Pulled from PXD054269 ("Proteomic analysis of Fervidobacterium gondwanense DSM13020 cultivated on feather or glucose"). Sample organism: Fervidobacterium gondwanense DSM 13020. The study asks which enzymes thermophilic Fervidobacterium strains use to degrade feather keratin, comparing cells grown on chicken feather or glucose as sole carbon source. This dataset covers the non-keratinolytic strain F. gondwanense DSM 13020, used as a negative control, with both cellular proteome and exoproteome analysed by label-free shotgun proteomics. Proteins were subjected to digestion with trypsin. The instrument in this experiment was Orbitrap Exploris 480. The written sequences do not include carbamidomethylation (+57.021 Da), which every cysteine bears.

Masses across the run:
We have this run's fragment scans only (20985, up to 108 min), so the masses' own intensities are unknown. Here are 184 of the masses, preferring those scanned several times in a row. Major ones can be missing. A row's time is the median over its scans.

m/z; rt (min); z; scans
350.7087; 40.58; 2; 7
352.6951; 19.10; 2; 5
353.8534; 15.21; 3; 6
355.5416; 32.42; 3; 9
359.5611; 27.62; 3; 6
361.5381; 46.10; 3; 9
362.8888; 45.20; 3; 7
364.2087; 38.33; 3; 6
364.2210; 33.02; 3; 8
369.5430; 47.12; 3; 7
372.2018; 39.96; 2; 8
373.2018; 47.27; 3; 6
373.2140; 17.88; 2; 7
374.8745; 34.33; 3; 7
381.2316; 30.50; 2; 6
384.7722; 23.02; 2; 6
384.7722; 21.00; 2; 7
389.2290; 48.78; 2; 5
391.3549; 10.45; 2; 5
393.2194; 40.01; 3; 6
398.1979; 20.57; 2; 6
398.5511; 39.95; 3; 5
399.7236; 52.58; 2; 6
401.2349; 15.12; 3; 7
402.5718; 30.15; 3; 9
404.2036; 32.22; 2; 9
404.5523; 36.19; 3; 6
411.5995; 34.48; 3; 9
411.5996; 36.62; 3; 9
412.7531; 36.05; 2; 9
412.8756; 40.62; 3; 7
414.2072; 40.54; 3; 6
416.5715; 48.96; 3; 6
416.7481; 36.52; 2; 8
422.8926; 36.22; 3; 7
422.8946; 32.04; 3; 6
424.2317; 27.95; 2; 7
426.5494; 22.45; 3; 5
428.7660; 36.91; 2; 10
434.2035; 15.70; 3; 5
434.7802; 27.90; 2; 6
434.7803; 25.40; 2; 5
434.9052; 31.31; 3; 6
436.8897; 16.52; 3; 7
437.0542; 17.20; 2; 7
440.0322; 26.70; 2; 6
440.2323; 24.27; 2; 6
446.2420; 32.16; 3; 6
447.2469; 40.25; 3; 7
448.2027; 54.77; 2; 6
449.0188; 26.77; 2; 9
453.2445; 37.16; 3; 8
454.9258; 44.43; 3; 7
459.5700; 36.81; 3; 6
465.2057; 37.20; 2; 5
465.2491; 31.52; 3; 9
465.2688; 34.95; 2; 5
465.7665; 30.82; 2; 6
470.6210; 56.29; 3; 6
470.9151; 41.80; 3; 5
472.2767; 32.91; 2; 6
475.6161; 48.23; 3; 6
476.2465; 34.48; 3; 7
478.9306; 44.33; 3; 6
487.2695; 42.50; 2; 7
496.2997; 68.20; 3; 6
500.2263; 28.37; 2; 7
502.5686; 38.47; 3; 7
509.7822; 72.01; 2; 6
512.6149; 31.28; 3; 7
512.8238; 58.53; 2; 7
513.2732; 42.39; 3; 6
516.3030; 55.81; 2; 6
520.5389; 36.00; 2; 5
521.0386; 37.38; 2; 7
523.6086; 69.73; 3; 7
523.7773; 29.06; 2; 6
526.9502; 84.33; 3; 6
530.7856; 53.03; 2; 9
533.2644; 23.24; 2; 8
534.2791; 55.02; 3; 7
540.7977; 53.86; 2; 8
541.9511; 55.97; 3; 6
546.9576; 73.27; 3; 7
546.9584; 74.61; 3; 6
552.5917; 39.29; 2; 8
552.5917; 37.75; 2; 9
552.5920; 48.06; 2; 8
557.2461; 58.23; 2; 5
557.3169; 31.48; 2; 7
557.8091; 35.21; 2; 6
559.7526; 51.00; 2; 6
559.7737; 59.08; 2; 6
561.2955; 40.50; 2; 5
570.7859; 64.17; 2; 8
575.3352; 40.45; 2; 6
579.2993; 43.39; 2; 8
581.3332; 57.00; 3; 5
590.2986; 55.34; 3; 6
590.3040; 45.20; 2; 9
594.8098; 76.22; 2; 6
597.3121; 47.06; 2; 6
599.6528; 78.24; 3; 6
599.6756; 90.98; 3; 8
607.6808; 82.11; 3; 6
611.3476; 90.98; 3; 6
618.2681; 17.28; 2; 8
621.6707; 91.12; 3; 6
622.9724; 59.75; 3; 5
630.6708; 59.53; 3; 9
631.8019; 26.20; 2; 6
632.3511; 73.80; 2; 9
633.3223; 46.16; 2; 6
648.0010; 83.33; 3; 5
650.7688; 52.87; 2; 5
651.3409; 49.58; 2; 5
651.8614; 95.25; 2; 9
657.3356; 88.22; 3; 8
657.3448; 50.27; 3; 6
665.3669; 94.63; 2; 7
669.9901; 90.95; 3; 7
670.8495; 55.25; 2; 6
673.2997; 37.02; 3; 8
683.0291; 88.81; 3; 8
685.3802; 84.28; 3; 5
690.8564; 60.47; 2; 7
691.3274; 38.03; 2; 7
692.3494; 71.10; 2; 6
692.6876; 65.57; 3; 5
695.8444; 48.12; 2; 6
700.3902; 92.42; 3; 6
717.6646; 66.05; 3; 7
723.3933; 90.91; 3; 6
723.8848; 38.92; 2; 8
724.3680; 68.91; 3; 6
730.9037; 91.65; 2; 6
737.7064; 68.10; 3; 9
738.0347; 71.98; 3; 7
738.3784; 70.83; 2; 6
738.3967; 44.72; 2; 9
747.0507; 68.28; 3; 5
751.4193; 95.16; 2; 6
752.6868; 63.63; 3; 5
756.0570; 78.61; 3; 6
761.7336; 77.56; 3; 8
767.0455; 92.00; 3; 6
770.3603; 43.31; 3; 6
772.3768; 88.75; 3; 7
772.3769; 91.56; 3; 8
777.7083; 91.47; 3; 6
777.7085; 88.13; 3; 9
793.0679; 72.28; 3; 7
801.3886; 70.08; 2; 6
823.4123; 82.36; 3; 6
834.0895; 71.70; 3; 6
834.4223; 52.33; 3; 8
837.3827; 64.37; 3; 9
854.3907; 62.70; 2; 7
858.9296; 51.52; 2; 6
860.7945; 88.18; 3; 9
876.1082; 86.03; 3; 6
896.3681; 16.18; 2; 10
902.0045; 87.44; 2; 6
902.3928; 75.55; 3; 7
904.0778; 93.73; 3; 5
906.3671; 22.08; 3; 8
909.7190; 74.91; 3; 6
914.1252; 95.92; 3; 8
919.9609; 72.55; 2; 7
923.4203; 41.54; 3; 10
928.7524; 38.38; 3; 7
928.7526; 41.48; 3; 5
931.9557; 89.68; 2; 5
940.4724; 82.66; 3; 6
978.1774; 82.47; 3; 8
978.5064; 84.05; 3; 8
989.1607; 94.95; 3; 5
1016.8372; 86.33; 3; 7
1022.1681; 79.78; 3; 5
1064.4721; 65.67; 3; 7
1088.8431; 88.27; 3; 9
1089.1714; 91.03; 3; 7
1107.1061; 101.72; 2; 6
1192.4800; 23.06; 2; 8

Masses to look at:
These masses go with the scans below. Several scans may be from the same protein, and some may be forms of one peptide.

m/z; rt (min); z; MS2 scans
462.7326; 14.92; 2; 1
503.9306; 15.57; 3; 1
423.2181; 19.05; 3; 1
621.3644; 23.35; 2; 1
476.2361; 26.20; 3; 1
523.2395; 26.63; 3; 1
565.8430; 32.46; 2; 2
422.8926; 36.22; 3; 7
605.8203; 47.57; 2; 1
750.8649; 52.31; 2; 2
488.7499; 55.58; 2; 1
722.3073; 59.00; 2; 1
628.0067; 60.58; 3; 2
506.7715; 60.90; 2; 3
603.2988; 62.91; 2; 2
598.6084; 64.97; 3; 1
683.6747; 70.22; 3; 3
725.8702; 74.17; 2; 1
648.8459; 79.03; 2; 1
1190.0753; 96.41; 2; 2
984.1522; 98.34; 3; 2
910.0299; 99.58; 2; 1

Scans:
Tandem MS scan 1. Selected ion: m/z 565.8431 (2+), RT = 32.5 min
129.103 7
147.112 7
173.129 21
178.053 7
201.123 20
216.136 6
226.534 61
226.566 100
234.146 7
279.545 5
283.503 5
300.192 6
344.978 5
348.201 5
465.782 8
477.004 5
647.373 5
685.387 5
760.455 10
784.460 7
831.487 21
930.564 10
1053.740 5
Putative peptide: SLVAIKGDISK
Estimated probability: 0.99
Runners-up: none close
Source protein: M18 family aminopeptidase (SAMN02745226_00686, A0A1M7SBR1)
Fragment ions:
  129.103 y1-H2O
  147.112 y1
  173.129 a2
  201.123 b2
  216.136 y2-H2O
  234.146 y2
  300.192 b3
  465.782 y9^2
  647.373 y6
  760.455 y7
  784.460 b8
  831.487 y8
  930.564 y9

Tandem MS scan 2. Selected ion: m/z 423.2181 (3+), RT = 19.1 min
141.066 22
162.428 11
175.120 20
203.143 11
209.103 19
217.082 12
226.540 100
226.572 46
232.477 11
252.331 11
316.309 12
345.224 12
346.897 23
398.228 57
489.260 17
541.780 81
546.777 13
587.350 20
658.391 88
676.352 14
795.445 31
Putative peptide: GGASEAHAELVAR
Estimated probability: 0.99
Runners-up: none close
Source protein: M18 family aminopeptidase (SAMN02745226_00686, A0A1M7SBR1)
Fragment ions:
  175.120 y1
  209.103 int AH
  217.082 int SE
  345.224 y3
  398.228 y7^2
  489.260 y9-H2O^2
  541.780 y10^2
  587.350 y5
  658.391 y6
  795.445 y7

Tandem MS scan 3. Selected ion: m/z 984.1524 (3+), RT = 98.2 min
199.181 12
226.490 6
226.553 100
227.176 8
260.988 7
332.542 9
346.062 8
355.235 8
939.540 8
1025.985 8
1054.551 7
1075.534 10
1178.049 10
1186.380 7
Putative peptide: LLQQNGFVSMEETASNFDKVFYINR
Estimated probability: 0.90
Runners-up: none close
Source protein: M18 family aminopeptidase (SAMN02745226_00686, A0A1M7SBR1)
Fragment ions:
  199.181 a2
  227.176 b2
  355.235 b3
  939.540 y7
  1025.985 y17^2
  1075.534 y18^2

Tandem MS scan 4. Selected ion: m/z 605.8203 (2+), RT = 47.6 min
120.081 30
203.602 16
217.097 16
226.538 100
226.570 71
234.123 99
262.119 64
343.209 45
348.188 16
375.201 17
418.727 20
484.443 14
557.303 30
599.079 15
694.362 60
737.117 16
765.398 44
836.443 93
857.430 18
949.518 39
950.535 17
Putative peptide: NFIAAHVDAPR
Estimated probability: 0.99
Runners-up: none close
Source protein: M18 family aminopeptidase (SAMN02745226_00686, A0A1M7SBR1)
Fragment ions:
  120.081 immonium F
  234.123 a2
  262.119 b2
  343.209 y3
  375.201 b3
  418.727 y8^2
  557.303 y5
  694.362 y6
  765.398 y7
  836.443 y8
  949.518 y9

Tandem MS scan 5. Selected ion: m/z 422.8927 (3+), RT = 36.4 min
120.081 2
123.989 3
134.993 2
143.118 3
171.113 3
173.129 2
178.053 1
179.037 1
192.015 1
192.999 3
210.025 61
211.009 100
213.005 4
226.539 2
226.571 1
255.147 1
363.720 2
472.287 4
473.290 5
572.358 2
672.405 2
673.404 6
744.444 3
Putative peptide: not identified

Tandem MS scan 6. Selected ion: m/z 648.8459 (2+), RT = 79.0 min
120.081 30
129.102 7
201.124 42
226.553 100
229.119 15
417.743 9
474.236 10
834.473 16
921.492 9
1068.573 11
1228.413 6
Putative peptide: DIFSPAAAYITK
Estimated probability: 0.90
Runners-up: none close
Source protein: Adenosyl-chloride synthase (SAMN02745226_00790, A0A1M7SE88)
Fragment ions:
  120.081 immonium F
  129.102 y1-H2O
  201.124 a2
  229.119 b2
  417.743 y8^2
  474.236 int PAAAY
  834.473 y8
  1068.573 y10

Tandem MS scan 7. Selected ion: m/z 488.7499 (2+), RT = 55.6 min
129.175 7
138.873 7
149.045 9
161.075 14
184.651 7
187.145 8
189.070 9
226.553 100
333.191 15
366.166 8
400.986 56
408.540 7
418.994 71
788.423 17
Putative peptide: GMNELVWK
Estimated probability: 0.90
Runners-up: none close
Source protein: M18 family aminopeptidase (SAMN02745226_00686, A0A1M7SBR1)
Fragment ions:
  161.075 a2
  189.070 b2
  333.191 y2
  788.423 y6

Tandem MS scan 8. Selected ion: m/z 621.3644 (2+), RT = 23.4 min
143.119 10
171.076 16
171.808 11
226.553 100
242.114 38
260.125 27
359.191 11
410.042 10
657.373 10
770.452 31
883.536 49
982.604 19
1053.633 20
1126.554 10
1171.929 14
Putative peptide: STAVILRPEQK
Estimated probability: 0.99
Runners-up: none close
Source protein: Phosphoesterase (SAMN02745226_01347, A0A1M7SYC9)
Fragment ions:
  171.076 b2-H2O
  242.114 b3-H2O
  260.125 b3
  359.191 b4
  657.373 y5
  770.452 y6
  883.536 y7
  982.604 y8
  1053.633 y9

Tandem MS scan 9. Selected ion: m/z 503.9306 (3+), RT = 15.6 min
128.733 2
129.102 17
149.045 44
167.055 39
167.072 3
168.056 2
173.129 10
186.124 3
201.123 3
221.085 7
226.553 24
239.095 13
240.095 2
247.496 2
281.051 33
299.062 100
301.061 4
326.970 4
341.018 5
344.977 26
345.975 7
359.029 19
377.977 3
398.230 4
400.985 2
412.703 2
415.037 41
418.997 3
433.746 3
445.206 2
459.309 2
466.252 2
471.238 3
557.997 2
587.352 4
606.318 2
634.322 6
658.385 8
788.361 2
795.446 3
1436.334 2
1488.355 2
Against scan 2, the neutral mass is about 242.14 Da heavier. Shared peaks include scan 2's y5, y6, y7 and y7^2.
Putative peptide: GGKGGASEAHAELVAR
Estimated probability: 0.90
Runners-up: none close
Source protein: M18 family aminopeptidase (SAMN02745226_00686, A0A1M7SBR1)
Fragment ions:
  398.230 y7^2
  433.746 y8^2
  587.352 y5
  634.322 y13^2
  658.385 y6
  795.446 y7

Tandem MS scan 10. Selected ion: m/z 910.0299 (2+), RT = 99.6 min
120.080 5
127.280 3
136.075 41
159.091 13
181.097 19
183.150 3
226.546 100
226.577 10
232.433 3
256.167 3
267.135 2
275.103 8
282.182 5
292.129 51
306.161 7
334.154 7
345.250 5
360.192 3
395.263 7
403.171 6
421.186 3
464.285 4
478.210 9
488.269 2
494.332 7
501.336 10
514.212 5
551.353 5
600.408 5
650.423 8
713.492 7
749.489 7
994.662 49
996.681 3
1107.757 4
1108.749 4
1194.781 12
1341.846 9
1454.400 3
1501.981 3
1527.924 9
Putative peptide: YQWFSLPLALVGVVVK
Estimated probability: 0.99
Runners-up: none close
Source protein: M18 family aminopeptidase (SAMN02745226_00686, A0A1M7SBR1)
Fragment ions:
  120.080 immonium F
  136.075 immonium Y
  159.091 immonium W
  256.167 int VGV
  275.103 b2-NH3
  282.182 int PLA
  292.129 b2
  306.161 int WF-CO
  334.154 int WF
  345.250 y3
  395.263 int LPLA
  421.186 int WFS
  478.210 b3
  494.332 int PLALV
  501.336 y5
  551.353 int PLALVG
  600.408 y6
  713.492 y7
  994.662 y10
  1107.757 y11
  1194.781 y12
  1341.846 y13
  1527.924 y14

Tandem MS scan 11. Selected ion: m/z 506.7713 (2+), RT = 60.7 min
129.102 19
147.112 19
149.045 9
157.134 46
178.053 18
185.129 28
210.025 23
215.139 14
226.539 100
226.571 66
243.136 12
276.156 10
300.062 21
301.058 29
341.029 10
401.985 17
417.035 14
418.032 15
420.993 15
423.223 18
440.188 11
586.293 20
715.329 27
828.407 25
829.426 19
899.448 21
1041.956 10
Putative peptide: LAIEYFEK
Estimated probability: 0.99
Runners-up: none close
Source protein: M18 family aminopeptidase (SAMN02745226_00686, A0A1M7SBR1)
Fragment ions:
  129.102 y1-H2O
  147.112 y1
  157.134 a2
  185.129 b2
  276.156 y2
  423.223 y3
  586.293 y4
  715.329 y5
  828.407 y6
  899.448 y7

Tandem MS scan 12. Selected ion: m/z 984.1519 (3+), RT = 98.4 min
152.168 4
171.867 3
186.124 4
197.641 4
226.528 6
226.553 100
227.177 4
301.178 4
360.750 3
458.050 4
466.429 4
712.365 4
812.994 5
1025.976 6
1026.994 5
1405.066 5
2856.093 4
Putative peptide: LLQQNGFVSMEETASNFDKVFYINR
Estimated probability: 0.60
Runners-up: none close
Source protein: M18 family aminopeptidase (SAMN02745226_00686, A0A1M7SBR1), if the peptide is right
Fragment ions:
  227.177 b2
  712.365 y5
  1025.976 y17^2

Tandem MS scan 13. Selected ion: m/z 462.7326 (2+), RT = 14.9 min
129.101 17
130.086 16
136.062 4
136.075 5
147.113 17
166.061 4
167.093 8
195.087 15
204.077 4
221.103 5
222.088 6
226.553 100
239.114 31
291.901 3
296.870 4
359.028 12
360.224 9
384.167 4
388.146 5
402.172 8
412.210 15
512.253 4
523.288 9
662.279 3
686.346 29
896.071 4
Putative peptide: THYYGGVK
Estimated probability: 0.99
Runners-up: none close
Source protein: M18 family aminopeptidase (SAMN02745226_00686, A0A1M7SBR1)
Fragment ions:
  129.101 y1-H2O
  130.086 y1-NH3
  136.075 immonium Y
  147.113 y1
  221.103 b2-H2O
  239.114 b2
  360.224 y4
  384.167 b3-H2O
  412.210 y7^2
  523.288 y5
  686.346 y6

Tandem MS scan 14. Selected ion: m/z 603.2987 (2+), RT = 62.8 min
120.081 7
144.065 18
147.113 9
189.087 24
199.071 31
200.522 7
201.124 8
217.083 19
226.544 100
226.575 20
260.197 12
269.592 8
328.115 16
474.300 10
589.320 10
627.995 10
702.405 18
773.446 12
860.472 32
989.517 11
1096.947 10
Putative peptide: DTESALDDVIK
Estimated probability: 0.99
Runners-up: none close
Source protein: M18 family aminopeptidase (SAMN02745226_00686, A0A1M7SBR1)
Fragment ions:
  147.113 y1
  189.087 a2
  199.071 b2-H2O
  217.083 b2
  260.197 y2
  328.115 b3-H2O
  589.320 y5
  702.405 y6
  773.446 y7
  860.472 y8
  989.517 y9

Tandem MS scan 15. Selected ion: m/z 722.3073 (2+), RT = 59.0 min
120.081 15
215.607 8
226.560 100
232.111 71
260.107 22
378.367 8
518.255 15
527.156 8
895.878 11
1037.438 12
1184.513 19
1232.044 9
Putative peptide: CVFCDMINQEK
Estimated probability: 0.90
Runners-up: none close
Source protein: Galactose-1-phosphate uridylyltransferase (SAMN02745226_01525, A0A1M7T4S4)
Fragment ions:
  120.081 immonium F
  232.111 a2
  260.107 b2
  518.255 y4
  1037.438 y8
  1184.513 y9

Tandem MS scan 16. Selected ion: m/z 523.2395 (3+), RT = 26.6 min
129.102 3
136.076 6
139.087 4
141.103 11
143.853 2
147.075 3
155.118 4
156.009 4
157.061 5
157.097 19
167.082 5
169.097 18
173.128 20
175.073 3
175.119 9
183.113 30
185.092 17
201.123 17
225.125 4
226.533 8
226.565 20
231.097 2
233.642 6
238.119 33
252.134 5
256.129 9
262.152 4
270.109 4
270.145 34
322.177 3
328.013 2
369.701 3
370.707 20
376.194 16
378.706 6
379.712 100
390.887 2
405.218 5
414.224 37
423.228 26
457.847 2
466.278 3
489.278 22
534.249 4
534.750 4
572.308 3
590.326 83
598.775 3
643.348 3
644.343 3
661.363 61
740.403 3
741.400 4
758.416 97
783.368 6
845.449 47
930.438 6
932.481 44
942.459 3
Putative peptide: EEIEHFSDDYKR
Estimated probability: 0.90
Runners-up: none close
Source protein: M18 family aminopeptidase (SAMN02745226_00686, A0A1M7SBR1)
Fragment ions:
  136.076 immonium Y
  175.119 y1
  225.125 y3-NH3^2
  231.097 a2
  233.642 y3^2
  466.278 y3
  534.249 y8^2
  534.750 y8^2 isotope
  598.775 y9^2
  783.368 y6
  930.438 y7
Likely co-fragmented peptide: LSSPATLNSR, 2+, precursor 523.29. Ions: b2 201.123, y2 262.152, y3 376.194, y4 489.278, y5 590.326, y6 661.363, y7 758.416, y8 845.449, y9 932.481

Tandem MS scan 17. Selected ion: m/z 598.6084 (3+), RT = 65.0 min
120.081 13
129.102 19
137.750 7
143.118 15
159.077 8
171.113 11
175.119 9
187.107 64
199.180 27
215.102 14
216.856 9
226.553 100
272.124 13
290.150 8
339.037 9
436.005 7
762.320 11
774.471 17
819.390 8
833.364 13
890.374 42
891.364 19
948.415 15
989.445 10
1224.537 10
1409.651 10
Putative peptide: DVGIDASFVGAYGHDDR
Estimated probability: 0.99
Runners-up: none close
Source protein: M18 family aminopeptidase (SAMN02745226_00686, A0A1M7SBR1)
Fragment ions:
  120.081 immonium F
  143.118 int GI-CO
  159.077 int AS
  171.113 int GI
  175.119 y1
  187.107 a2
  215.102 b2
  272.124 b3
  290.150 y2
  762.320 y6
  833.364 y7
  890.374 y8
  989.445 y9

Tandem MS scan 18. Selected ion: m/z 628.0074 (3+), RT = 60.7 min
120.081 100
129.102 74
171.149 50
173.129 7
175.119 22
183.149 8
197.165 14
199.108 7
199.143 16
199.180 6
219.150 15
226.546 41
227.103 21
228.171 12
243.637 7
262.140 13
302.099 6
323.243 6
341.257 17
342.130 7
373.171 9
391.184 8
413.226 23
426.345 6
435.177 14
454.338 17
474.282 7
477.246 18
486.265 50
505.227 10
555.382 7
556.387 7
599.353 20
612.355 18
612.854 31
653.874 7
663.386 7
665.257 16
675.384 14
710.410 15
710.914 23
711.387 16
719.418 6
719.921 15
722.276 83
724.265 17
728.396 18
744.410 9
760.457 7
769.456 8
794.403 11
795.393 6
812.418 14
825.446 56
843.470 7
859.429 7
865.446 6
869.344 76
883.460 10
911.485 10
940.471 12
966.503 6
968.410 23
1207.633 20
Putative peptide: VVSNKFPAVDPELPVDR
Estimated probability: 0.99
Runners-up: none close
Source protein: Galactose-1-phosphate uridylyltransferase (SAMN02745226_01525, A0A1M7T4S4)
Fragment ions:
  120.081 immonium F
  171.149 a2
  175.119 y1
  199.143 b2
  243.637 y4^2
  342.130 int DPE
  413.226 y7^2
  477.246 int SNKF
  486.265 y4
  599.353 y5
  675.384 b6
  728.396 y6
  825.446 y7
  843.470 b8
  883.460 y16-NH3^2
  940.471 y8
  1207.633 y11

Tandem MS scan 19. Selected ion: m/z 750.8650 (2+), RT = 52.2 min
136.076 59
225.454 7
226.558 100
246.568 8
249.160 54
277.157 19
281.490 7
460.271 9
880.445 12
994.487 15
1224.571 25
Putative peptide: YLTENYQEALEK
Estimated probability: 0.90
Runners-up: none close
Source protein: Galactose-1-phosphate uridylyltransferase (SAMN02745226_01525, A0A1M7T4S4)
Fragment ions:
  136.076 immonium Y
  249.160 a2
  277.157 b2
  460.271 y4
  880.445 y7
  994.487 y8
  1224.571 y10

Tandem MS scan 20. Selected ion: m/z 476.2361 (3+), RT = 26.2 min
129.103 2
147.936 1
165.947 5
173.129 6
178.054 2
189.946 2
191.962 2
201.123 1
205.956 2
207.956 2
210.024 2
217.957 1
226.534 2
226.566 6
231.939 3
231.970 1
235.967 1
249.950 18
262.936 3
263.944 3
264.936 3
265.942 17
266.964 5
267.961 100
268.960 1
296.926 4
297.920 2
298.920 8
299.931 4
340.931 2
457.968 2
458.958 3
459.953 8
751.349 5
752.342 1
Putative peptide: not identified

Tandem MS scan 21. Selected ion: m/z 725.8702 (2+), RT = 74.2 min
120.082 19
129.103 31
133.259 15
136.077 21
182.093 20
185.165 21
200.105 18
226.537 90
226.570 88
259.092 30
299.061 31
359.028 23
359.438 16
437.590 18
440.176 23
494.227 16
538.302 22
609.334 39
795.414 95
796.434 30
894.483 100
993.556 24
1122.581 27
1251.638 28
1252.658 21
Putative peptide: QAEEVVWAYVTR
Estimated probability: 0.99
Runners-up: none close
Source protein: Galactose-1-phosphate uridylyltransferase (SAMN02745226_01525, A0A1M7T4S4)
Fragment ions:
  136.077 immonium Y
  182.093 b2-H2O
  200.105 b2
  259.092 int EE
  440.176 b4-H2O
  538.302 y4
  609.334 y5
  795.414 y6
  894.483 y7
  993.556 y8
  1122.581 y9
  1251.638 y10

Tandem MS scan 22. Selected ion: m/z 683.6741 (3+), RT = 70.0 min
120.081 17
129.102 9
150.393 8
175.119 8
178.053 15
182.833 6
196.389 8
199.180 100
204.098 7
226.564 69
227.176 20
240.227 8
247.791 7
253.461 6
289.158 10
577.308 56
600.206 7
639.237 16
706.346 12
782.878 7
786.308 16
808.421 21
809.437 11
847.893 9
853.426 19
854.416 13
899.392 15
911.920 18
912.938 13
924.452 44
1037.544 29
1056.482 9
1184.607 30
Putative peptide: LIEENEHFIAFEPYAAR
Estimated probability: 0.99
Runners-up: none close
Source protein: Galactose-1-phosphate uridylyltransferase (SAMN02745226_01525, A0A1M7T4S4)
Fragment ions:
  120.081 immonium F
  175.119 y1
  199.180 a2
  227.176 b2
  289.158 y5^2
  577.308 y5
  706.346 y6
  782.878 y13^2
  853.426 y7
  911.920 y15^2
  924.452 y8
  1037.544 y9
  1184.607 y10

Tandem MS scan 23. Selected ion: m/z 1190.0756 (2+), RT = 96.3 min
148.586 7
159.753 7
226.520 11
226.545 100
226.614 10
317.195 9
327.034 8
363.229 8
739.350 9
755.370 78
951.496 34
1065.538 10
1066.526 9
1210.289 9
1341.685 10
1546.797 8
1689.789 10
Putative peptide: VAGFEWGSGFYINPVPPEDAAR
Estimated probability: 0.60
Runners-up: none close
Source protein: Galactose-1-phosphate uridylyltransferase (SAMN02745226_01525, A0A1M7T4S4), if the peptide is right
Fragment ions:
  317.195 y3
  755.370 y7
  951.496 y9
  1065.538 y10
  1341.685 y12

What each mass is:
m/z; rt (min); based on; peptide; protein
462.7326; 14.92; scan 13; THYYGGVK; M18 family aminopeptidase (A0A1M7SBR1)
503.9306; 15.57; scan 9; GGKGGASEAHAELVAR; M18 family aminopeptidase (A0A1M7SBR1)
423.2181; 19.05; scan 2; GGASEAHAELVAR; M18 family aminopeptidase (A0A1M7SBR1)
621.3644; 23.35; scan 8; STAVILRPEQK; Phosphoesterase (A0A1M7SYC9)
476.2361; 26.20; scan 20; not assigned; -
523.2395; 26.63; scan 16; EEIEHFSDDYKR; M18 family aminopeptidase (A0A1M7SBR1)
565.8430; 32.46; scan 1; SLVAIKGDISK; M18 family aminopeptidase (A0A1M7SBR1)
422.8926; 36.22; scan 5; not assigned; -
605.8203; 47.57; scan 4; NFIAAHVDAPR; M18 family aminopeptidase (A0A1M7SBR1)
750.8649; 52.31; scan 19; YLTENYQEALEK; Galactose-1-phosphate uridylyltransferase (A0A1M7T4S4)
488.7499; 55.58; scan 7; GMNELVWK; M18 family aminopeptidase (A0A1M7SBR1)
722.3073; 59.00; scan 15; CVFCDMINQEK; Galactose-1-phosphate uridylyltransferase (A0A1M7T4S4)
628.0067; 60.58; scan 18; VVSNKFPAVDPELPVDR; Galactose-1-phosphate uridylyltransferase (A0A1M7T4S4)
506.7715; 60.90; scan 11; LAIEYFEK; M18 family aminopeptidase (A0A1M7SBR1)
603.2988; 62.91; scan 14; DTESALDDVIK; M18 family aminopeptidase (A0A1M7SBR1)
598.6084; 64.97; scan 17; DVGIDASFVGAYGHDDR; M18 family aminopeptidase (A0A1M7SBR1)
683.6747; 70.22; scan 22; LIEENEHFIAFEPYAAR; Galactose-1-phosphate uridylyltransferase (A0A1M7T4S4)
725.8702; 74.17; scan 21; QAEEVVWAYVTR; Galactose-1-phosphate uridylyltransferase (A0A1M7T4S4)
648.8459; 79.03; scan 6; DIFSPAAAYITK; Adenosyl-chloride synthase (A0A1M7SE88)
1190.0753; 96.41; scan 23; VAGFEWGSGFYINPVPPEDAAR (uncertain); Galactose-1-phosphate uridylyltransferase (A0A1M7T4S4), if the peptide is right
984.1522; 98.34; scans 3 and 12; LLQQNGFVSMEETASNFDKVFYINR; M18 family aminopeptidase (A0A1M7SBR1)
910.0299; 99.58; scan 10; YQWFSLPLALVGVVVK; M18 family aminopeptidase (A0A1M7SBR1)

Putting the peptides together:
- Scans 1, 2, 3, 4, 7, 9, 10, 11, 13, 14, 16 and 17: 12 peptides of M18 family aminopeptidase (SAMN02745226_00686, A0A1M7SBR1). These scans cover residues 2-9, 14-25, 35-67, 70-80, 83-93, 112-119, 121-136, 231-247, 305-315 and 357-372 of its 447 residues. Scan 12 may belong here too.
- Scans 15, 18, 19, 21 and 22: 5 peptides of Galactose-1-phosphate uridylyltransferase (SAMN02745226_01525, A0A1M7T4S4). These scans cover residues 72-88, 123-134, 195-205, 211-227 and 326-337 of its 340 residues. Scan 23 may belong here too.